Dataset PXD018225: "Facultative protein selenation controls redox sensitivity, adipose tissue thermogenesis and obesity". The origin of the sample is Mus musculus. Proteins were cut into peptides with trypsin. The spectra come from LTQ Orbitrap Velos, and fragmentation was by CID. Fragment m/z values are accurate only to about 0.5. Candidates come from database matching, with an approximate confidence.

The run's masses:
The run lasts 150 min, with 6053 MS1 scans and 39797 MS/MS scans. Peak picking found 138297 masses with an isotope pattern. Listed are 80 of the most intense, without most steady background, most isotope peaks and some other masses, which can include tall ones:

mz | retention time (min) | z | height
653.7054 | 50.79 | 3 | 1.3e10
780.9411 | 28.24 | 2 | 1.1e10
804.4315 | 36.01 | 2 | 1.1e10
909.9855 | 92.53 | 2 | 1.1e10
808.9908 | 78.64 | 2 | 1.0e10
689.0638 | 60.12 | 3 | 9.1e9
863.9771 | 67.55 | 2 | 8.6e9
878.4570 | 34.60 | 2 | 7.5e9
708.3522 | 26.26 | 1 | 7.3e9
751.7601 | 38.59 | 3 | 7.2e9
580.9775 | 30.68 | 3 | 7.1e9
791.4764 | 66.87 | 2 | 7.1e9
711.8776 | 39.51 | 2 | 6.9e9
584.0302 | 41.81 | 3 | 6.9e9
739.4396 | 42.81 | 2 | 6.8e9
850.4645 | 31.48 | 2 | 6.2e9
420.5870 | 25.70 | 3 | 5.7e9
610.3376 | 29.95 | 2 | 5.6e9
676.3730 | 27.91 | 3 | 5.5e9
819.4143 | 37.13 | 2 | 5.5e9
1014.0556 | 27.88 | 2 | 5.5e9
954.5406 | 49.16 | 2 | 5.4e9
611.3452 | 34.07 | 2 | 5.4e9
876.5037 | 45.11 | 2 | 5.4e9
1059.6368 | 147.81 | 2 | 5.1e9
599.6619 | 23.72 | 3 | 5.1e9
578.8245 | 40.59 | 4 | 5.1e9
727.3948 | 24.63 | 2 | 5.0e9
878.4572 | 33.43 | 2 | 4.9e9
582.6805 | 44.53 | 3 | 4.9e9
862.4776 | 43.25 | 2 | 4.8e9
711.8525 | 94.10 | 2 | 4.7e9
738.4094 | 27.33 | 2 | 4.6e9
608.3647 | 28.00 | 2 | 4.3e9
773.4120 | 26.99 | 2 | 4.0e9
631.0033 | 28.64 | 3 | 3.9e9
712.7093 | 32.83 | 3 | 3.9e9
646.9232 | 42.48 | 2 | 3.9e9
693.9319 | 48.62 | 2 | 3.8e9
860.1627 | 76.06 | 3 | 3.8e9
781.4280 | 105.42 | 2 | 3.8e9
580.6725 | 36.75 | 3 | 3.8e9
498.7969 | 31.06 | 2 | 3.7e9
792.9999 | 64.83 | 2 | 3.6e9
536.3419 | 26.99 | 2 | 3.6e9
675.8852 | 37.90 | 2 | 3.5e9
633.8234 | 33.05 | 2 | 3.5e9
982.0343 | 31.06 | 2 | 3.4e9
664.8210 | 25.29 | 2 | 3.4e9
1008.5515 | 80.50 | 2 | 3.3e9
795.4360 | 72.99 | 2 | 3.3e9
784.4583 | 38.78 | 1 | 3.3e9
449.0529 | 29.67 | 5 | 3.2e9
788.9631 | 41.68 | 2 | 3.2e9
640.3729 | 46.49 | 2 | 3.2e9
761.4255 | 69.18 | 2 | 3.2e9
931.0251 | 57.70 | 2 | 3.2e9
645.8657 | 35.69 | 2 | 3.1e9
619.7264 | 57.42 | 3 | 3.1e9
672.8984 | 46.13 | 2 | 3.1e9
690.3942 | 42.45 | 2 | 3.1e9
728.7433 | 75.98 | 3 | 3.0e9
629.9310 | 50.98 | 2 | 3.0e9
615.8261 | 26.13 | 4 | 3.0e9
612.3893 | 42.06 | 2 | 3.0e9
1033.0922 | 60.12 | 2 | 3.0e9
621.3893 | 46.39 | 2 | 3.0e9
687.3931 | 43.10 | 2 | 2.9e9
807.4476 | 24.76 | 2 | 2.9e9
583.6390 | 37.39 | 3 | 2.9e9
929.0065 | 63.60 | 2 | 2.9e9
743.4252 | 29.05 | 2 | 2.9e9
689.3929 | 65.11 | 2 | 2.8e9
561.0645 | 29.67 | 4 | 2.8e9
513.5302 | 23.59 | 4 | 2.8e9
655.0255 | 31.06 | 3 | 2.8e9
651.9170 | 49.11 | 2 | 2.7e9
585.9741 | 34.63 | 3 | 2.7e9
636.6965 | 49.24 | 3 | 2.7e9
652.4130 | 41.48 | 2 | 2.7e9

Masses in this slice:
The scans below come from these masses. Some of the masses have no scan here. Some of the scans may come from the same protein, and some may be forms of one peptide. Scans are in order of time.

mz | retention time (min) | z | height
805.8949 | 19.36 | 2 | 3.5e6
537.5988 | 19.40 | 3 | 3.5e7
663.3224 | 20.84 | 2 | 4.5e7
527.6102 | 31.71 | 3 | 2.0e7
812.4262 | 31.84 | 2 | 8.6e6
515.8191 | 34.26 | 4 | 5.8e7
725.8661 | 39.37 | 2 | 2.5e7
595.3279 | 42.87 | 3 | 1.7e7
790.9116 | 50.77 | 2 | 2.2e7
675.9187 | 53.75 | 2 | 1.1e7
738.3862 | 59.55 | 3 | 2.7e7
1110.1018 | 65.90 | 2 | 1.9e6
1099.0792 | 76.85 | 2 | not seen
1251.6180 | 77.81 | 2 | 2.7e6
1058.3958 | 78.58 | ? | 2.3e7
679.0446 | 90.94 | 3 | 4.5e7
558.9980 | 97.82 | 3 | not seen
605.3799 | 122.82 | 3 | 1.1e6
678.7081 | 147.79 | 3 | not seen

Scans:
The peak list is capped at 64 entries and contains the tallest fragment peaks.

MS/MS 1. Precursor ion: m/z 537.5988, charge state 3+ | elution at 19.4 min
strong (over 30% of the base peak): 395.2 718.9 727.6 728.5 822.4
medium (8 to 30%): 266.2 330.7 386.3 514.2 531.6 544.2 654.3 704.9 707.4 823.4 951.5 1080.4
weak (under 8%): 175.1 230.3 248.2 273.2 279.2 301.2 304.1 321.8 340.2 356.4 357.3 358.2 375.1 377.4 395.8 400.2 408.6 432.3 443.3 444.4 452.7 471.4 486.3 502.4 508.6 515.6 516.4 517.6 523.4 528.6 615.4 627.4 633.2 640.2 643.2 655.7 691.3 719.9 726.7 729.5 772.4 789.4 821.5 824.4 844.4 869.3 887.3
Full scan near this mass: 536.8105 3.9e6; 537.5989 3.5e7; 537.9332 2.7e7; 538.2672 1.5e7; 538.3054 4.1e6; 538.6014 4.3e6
Candidate peptides:
1. (+229.16)-AGWYDEEARER (0.99)
Ions assigned:
mz,ion
175.1,y1
304.1,y2
266.2,y4 2+
330.7,y5 2+
789.4,y6
395.2,y6 2+
452.7,y7 2+
655.7,y10 2+
301.2,b1
358.2,b2
544.2,b3
707.4,b4
822.4,b5
951.5,b6
1080.4,b7
654.3,b9 2+
718.9,b10 2+
443.3,y3-NH3
514.2,y4-NH3
772.4,y6-NH3
386.3,y6-H2O 2+
887.3,y7-NH3
340.2,b2-H2O
823.4,b5 isotope

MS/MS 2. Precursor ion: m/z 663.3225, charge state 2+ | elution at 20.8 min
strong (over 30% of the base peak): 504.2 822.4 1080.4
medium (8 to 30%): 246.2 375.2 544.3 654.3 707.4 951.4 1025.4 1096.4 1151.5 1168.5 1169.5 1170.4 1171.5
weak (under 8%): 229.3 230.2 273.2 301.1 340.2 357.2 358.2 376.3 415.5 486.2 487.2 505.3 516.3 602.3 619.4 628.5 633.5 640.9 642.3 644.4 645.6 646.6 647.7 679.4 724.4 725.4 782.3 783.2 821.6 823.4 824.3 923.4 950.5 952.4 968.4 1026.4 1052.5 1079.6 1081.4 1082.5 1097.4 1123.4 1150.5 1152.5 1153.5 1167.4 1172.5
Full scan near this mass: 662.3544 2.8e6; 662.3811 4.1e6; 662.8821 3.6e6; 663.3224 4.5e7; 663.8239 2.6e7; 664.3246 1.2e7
Against scan 1, this peptide measures about 285.14 Da lighter. Shared peaks include that scan's b2, b3, b4, b5, b6 and b7. Shifted by that mass: scan 1's y6 to 504.2 (y4 here).
Candidate peptides:
1. (+229.16)-AGWYDEEAR (0.99)
Ions assigned:
mz,ion
246.2,y2
375.2,y3
504.2,y4
782.3,y6
968.4,y7
1025.4,y8
358.2,b2
544.3,b3
707.4,b4
822.4,b5
951.4,b6
1080.4,b7
1151.5,b8
486.2,y4-H2O
516.3,a3
923.4,a6
1052.5,a7
654.3,p-H2O 2+
376.3,y3 isotope
505.3,y4 isotope
783.2,y6 isotope
823.4,b5 isotope
952.4,b6 isotope
1026.4,y8 isotope
1081.4,b7 isotope
1152.5,b8 isotope

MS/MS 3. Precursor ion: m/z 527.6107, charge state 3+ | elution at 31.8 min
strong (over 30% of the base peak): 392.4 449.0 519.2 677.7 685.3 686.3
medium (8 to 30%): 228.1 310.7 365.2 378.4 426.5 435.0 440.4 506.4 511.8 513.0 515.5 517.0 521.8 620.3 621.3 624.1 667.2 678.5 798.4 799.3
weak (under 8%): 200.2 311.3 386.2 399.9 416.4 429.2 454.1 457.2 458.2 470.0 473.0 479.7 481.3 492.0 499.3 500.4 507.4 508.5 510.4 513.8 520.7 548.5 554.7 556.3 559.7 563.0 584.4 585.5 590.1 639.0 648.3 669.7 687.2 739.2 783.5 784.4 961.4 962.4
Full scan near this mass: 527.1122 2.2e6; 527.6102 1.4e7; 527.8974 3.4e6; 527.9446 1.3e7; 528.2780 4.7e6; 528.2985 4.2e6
Candidate peptides:
1. (+229.16)-NIYYLC(+125.05)APNR (0.99)
Ions assigned:
mz,ion
386.2,y3
685.3,y5
798.4,y6
399.9,y6 2+
961.4,y7
481.3,y7 2+
620.3,b3
310.7,b3 2+
783.5,b4
392.4,b4 2+
449.0,b5 2+
429.2,a2
521.8,p-H2O 3+
686.3,y5 isotope
784.4,b4 isotope
799.3,y6 isotope

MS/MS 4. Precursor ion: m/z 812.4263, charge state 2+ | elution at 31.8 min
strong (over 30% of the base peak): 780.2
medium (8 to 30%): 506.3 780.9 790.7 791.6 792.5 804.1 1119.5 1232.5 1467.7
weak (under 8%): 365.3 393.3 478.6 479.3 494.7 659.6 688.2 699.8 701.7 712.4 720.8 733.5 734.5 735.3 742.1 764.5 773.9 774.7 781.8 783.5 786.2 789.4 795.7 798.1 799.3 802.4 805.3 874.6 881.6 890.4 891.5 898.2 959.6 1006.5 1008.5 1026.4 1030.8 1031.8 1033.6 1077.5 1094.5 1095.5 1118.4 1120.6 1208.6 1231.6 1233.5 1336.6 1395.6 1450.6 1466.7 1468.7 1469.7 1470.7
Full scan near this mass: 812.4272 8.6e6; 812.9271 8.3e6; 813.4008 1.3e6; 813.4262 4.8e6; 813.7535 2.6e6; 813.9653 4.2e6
Candidate peptides:
1. (+229.16)-YIC(+125.05)TTSAIQNR (0.90)
Ions assigned:
mz,ion
688.2,y6
789.4,y7
890.4,y8
1118.4,y9
1231.6,y10
393.3,b1
506.3,b2
1094.5,b7
365.3,a1
891.5,y8 isotope

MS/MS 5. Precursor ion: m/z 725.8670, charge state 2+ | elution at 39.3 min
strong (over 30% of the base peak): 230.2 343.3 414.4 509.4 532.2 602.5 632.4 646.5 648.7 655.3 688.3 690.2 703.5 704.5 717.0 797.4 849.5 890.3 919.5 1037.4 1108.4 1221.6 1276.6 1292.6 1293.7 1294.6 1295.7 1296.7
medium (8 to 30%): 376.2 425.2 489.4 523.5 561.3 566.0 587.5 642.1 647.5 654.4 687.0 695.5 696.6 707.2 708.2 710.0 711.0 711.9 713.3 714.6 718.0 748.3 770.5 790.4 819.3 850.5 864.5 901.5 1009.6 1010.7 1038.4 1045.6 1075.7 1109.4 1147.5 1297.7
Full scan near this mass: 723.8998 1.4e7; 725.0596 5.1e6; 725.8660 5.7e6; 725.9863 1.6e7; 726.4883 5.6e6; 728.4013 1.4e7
Candidate peptides:
1. (+229.16)-LAFAASEC(+125.05)ER (0.99)
Ions assigned:
mz,ion
532.2,y3
748.3,y5
819.3,y6
890.3,y7
1037.4,y8
1108.4,y9
343.3,b1
414.4,b2
561.3,b3
632.4,b4
703.5,b5
790.4,b6
919.5,b7
1147.5,b8
1276.6,b9
901.5,b7-H2O
717.0,p-H2O 2+
1038.4,y8 isotope
1109.4,y9 isotope

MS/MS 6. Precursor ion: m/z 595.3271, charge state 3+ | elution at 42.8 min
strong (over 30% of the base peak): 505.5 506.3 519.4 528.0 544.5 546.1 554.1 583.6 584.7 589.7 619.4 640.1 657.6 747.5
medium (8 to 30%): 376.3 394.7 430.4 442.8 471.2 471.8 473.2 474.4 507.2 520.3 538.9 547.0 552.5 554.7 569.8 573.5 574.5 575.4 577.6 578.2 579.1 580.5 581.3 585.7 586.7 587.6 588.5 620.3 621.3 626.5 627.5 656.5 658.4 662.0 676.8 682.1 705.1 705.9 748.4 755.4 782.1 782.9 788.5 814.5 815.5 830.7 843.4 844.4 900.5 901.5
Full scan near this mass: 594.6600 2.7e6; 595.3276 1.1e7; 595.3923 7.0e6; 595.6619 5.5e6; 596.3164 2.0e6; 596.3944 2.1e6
Candidate peptides:
1. (+229.16)-QLWWGHQIPAYR (0.99)
Ions assigned:
mz,ion
506.3,y4
619.4,y5
747.5,y6
442.8,y7 2+
657.6,y10 2+
843.4,b4
900.5,b5
519.4,b6 2+
583.6,b7 2+
640.1,b8 2+
471.2,y8 2+ or b2
507.2,y4 isotope
748.4,y6 isotope
844.4,b4 isotope

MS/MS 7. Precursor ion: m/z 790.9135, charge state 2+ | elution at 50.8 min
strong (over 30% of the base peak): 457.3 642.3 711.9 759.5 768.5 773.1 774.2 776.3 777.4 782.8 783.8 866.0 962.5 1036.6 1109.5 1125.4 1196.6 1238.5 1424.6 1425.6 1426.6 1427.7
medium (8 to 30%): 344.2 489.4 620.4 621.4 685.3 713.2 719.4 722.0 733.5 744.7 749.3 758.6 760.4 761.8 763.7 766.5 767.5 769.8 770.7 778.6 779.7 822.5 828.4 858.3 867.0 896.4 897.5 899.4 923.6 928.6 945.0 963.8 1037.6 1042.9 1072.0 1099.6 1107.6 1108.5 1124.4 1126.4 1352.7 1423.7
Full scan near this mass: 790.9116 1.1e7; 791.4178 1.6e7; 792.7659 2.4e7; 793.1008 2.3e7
Candidate peptides:
1. (+229.16)-NIYYLC(+125.05)APNR (0.90)
Ions assigned:
mz,ion
685.3,y5
344.2,b1
620.4,b3
896.4,b5
766.5,b4-NH3
457.3,y4 or b2
1107.6,b6-NH3 or y8-NH3
1124.4,y8 or b6
782.8,p-NH3 2+

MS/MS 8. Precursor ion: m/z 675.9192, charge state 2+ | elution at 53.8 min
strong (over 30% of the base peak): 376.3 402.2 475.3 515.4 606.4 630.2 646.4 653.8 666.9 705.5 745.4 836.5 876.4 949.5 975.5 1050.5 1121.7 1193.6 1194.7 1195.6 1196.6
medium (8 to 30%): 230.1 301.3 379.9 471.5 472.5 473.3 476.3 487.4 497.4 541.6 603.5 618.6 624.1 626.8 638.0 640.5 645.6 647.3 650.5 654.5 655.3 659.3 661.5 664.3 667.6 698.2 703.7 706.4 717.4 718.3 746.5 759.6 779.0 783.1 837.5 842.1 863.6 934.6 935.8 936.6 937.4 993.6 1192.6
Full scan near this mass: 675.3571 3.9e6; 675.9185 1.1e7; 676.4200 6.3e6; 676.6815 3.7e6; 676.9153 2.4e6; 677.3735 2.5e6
Candidate peptides:
1. (+229.16)-ATIMVMVK(+229.16) (0.99)
Ions assigned:
mz,ion
376.3,y1
475.3,y2
606.4,y3
705.5,y4
836.5,y5
949.5,y6
1050.5,y7
301.3,b1
402.2,b2
515.4,b3
646.4,b4
745.4,b5
876.4,b6
975.5,b7
497.4,b3-H2O
487.4,a3
717.4,a5
666.9,p-H2O 2+
476.3,y2 isotope
647.3,b4 isotope
706.4,y4 isotope
746.5,b5 isotope
837.5,y5 isotope

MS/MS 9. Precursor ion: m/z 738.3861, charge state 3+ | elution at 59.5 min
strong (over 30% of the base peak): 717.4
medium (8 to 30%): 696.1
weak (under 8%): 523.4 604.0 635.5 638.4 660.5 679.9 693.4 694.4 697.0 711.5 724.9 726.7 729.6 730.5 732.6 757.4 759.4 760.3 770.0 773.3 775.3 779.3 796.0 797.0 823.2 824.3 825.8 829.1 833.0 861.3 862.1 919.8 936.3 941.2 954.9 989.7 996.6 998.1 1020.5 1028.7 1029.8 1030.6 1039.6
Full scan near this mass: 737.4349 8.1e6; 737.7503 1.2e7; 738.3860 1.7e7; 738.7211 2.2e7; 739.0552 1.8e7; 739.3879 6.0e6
Candidate peptides:
1. (+229.16)-LSEK(+229.16)ETEDLM(+15.99)AWMR (0.85)
2. (+229.16)-LSEK(+229.16)ETEDLMAWM(+15.99)R (0.05)
Ions assigned for the leading candidate:
mz,ion
696.1,b8 2+
1028.7,b5-NH3
732.6,p-H2O 3+
1029.8,b5-NH3 isotope

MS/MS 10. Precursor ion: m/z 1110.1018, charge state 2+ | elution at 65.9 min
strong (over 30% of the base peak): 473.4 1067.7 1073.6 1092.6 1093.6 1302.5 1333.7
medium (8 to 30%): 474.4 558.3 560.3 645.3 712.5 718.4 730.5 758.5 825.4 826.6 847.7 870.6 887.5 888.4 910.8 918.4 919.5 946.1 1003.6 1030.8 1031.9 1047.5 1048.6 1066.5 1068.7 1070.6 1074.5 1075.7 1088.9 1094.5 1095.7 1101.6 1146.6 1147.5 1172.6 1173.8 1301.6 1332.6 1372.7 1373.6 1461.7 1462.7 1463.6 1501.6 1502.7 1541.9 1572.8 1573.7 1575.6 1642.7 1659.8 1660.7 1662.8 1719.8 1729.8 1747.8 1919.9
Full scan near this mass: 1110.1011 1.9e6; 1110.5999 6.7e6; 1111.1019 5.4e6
Candidate peptides:
1. (+229.16)-ASLGSLEGEVEAEASSPK(+229.16) (0.99)
Ions assigned:
mz,ion
560.3,y3
718.4,y5
918.4,y7
1047.5,y8
1146.6,y9
1332.6,y11
1461.7,y12
558.3,b4
645.3,b5
758.5,b6
887.5,b7
1073.6,b9
1172.6,b10
1301.6,b11
1372.7,b12
1572.8,b14
1659.8,b15
730.5,a6
473.4,y2 or a3
1074.5,b9 isotope

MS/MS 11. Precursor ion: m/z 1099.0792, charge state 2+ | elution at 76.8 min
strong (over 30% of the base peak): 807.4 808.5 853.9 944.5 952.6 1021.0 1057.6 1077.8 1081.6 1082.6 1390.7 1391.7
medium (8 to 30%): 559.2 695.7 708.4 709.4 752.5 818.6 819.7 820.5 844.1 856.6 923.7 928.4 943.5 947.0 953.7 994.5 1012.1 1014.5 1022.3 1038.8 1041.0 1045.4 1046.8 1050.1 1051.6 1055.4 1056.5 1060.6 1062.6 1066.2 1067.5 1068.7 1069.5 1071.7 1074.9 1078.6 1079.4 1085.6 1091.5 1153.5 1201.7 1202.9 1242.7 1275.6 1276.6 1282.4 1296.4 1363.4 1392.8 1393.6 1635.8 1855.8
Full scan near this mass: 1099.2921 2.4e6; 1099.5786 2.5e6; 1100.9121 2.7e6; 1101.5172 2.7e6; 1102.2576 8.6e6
Candidate peptides:
1. (+229.16)-LSEK(+229.16)ETEDLMAWMR (0.99)
Ions assigned:
mz,ion
807.4,y6
1051.6,y8
559.2,b3
1045.4,b5
1275.6,b7
1390.7,b8
752.5,b9 2+
853.9,b11 2+
1012.1,b13 2+
1276.6,b7 isotope

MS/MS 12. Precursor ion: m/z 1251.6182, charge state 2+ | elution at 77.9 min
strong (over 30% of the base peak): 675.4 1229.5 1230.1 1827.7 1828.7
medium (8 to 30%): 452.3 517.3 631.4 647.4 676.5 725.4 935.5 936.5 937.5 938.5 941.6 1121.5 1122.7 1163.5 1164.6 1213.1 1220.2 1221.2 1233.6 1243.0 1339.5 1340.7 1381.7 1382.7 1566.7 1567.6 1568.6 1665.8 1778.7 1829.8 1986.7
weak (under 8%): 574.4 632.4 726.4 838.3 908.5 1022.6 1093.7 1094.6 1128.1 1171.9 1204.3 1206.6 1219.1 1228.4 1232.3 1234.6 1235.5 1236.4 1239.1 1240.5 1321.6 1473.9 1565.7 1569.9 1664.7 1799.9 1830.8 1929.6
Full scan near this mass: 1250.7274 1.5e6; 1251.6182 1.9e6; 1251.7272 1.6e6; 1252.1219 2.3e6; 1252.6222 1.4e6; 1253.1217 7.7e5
Candidate peptides:
1. (+229.16)-SVTGTPYWMSPEVISGEGYGR (0.99)
Ions assigned:
mz,ion
452.3,y4
725.4,y7
838.3,y8
937.5,y9
1163.5,y11
1381.7,y13
1567.6,y14
1827.7,y16
517.3,b3
574.4,b4
675.4,b5
935.5,b7
1121.5,b8
1339.5,b10
1565.7,b12
1664.7,b13
1233.6,y12-NH3
1321.6,b10-H2O
647.4,a5
676.5,b5 isotope
726.4,y7 isotope
938.5,y9 isotope
1164.6,y11 isotope
1340.7,b10 isotope
1382.7,y13 isotope
1665.8,b13 isotope

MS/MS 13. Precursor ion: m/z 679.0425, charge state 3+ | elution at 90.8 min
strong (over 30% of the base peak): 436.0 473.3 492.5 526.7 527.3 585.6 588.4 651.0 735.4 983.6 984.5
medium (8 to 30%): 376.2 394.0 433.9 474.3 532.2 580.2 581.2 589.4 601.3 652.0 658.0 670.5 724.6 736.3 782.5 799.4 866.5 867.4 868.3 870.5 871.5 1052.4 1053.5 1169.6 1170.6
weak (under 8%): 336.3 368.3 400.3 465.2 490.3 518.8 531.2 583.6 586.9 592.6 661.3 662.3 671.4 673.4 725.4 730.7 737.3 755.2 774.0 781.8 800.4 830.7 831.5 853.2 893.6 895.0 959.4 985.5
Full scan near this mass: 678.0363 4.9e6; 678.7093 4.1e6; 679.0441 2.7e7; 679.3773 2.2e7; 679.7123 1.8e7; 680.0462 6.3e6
Candidate peptides:
1. (+229.16)-INTLQAIWMM(+15.99)DPK(+229.16) (0.99)
Ions assigned:
mz,ion
376.2,y1
473.3,y2
588.4,y3
735.4,y4
368.3,y4 2+
866.5,y5
433.9,y5 2+
1052.4,y6
526.7,y6 2+
671.4,b4
799.4,b5
870.5,b6
436.0,b6 2+
983.6,b7
492.5,b7 2+
1169.6,b8
585.6,b8 2+
651.0,b9 2+
724.6,b10 2+
781.8,b11 2+
474.3,y2 isotope
589.4,y3 isotope
736.3,y4 isotope
800.4,b5 isotope
867.4,y5 isotope
871.5,b6 isotope
984.5,b7 isotope
1053.5,y6 isotope
1170.6,b8 isotope

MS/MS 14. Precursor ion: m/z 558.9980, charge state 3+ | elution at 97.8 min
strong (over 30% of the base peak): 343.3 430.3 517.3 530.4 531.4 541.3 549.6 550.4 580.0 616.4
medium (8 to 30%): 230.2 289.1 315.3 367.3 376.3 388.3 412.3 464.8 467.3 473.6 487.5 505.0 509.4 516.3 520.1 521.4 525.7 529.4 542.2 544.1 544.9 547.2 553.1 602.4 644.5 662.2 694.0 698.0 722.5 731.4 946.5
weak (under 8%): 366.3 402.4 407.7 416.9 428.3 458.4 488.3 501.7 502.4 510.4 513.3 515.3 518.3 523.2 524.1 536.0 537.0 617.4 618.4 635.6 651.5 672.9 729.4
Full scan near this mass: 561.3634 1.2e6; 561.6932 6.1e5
Candidate peptides:
1. (+229.16)-QFLLTNLVEVGGR (0.99)
Ions assigned:
mz,ion
289.1,y3
388.3,y4
517.3,y5
616.4,y6
729.4,y7
529.4,y10 2+
618.4,b3
731.4,b4
946.5,b6
473.6,b6 2+
530.4,b7 2+
580.0,b8 2+
644.5,b9 2+
694.0,b10 2+
722.5,b11 2+
553.1,p-H2O 3+
518.3,y5 isotope
617.4,y6 isotope

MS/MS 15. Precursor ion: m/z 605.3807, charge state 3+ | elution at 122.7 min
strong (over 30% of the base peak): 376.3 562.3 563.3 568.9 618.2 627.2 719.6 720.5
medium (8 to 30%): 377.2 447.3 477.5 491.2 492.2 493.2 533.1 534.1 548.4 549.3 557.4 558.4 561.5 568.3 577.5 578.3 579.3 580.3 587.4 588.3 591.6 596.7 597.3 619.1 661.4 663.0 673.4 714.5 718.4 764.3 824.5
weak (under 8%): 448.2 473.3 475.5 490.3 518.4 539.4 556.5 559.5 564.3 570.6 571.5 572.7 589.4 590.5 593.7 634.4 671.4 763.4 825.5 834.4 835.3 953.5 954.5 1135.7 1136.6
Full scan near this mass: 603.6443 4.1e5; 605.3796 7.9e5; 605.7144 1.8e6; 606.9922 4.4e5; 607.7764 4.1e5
Candidate peptides:
1. (+229.16)-TLIPGIELSVWK(+229.16) (0.99)
Ions assigned:
mz,ion
376.3,y1
562.3,y2
661.4,y3
557.4,b3
824.5,b6
953.5,b7
477.5,b7 2+
534.1,b8 2+
577.5,b9 2+
627.2,b10 2+
719.6,b11 2+
539.4,b3-H2O
1135.7,b9-H2O
618.2,b10-H2O 2+
377.2,y1 isotope
563.3,y2 isotope
825.5,b6 isotope

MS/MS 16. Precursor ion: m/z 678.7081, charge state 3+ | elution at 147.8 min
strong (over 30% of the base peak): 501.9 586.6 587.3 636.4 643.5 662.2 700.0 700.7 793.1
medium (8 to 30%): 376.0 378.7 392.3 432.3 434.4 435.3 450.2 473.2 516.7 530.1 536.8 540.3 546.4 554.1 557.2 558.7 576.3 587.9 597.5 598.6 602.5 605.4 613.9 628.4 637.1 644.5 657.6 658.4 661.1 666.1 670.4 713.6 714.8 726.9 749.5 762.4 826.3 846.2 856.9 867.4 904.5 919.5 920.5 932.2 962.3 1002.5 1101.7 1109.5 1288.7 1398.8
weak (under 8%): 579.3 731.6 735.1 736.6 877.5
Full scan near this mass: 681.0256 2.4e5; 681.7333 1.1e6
Candidate peptides:
1. (+229.16)-EEMGIGGVLGLLWFQR (0.90)
Ions assigned:
mz,ion
450.2,y3
636.4,y4
749.5,y5
919.5,y7
516.7,y8 2+
1002.5,b8
501.9,b8 2+
586.6,b10 2+
643.5,b11 2+
1398.8,b12
700.0,b12 2+
793.1,b13 2+
731.6,y5-H2O
920.5,y7 isotope

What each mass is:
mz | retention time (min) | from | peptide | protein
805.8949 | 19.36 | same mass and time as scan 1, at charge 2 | (+229.16)-AGWYDEEARER | Trim56
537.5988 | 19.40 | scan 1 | (+229.16)-AGWYDEEARER | Trim56
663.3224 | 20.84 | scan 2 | (+229.16)-AGWYDEEAR | Trim56
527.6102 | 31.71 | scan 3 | (+229.16)-NIYYLC(+125.05)APNR | Trap1
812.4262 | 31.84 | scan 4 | (+229.16)-YIC(+125.05)TTSAIQNR | Acly
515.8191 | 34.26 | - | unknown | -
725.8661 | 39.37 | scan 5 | (+229.16)-LAFAASEC(+125.05)ER | Vars2
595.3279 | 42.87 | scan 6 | (+229.16)-QLWWGHQIPAYR | Vars2
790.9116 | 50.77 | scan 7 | (+229.16)-NIYYLC(+125.05)APNR | Trap1
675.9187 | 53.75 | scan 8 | (+229.16)-ATIMVMVK(+229.16) | Atp6ap2
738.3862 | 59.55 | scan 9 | (+229.16)-LSEK(+229.16)ETEDLM(+15.99)AWMR (site uncertain) | Trap1
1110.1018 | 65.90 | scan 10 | (+229.16)-ASLGSLEGEVEAEASSPK(+229.16) | Ahnak
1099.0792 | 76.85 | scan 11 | (+229.16)-LSEK(+229.16)ETEDLMAWMR | Trap1
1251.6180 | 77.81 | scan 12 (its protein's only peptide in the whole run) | (+229.16)-SVTGTPYWMSPEVISGEGYGR | Map3k2 (or a close relative) (rests on one peptide)
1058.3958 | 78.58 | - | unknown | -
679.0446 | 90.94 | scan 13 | (+229.16)-INTLQAIWMM(+15.99)DPK(+229.16) | Trap1
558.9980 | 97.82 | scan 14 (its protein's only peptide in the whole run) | (+229.16)-QFLLTNLVEVGGR | Abhd11 (rests on one peptide)
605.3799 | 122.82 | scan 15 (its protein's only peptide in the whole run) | (+229.16)-TLIPGIELSVWK(+229.16) | Parp9 (rests on one peptide)
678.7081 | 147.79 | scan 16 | (+229.16)-EEMGIGGVLGLLWFQR | Acly

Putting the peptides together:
- Scans 1 and 2: 2 peptides of E3 ubiquitin-protein ligase TRIM56 (Trim56, Q80VI1). These scans cover residues 154-164 of its 734 residues.
- Scans 3, 7, 9, 11 and 13: 3 peptides of Heat shock protein 75 kDa, mitochondrial (Trap1, Q9CQN1). These scans cover residues 294-306, 498-507 and 576-589 of its 706 residues.
- Scans 4 and 16: 2 peptides of ATP-citrate synthase (Acly, Q91V92). These scans cover residues 18-28 and 855-870 of its 1091 residues.
- Scans 5 and 6: 2 peptides of Valine--tRNA ligase, mitochondrial (Vars2, Q3U2A8). These scans cover residues 526-537 and 787-796 of its 1060 residues.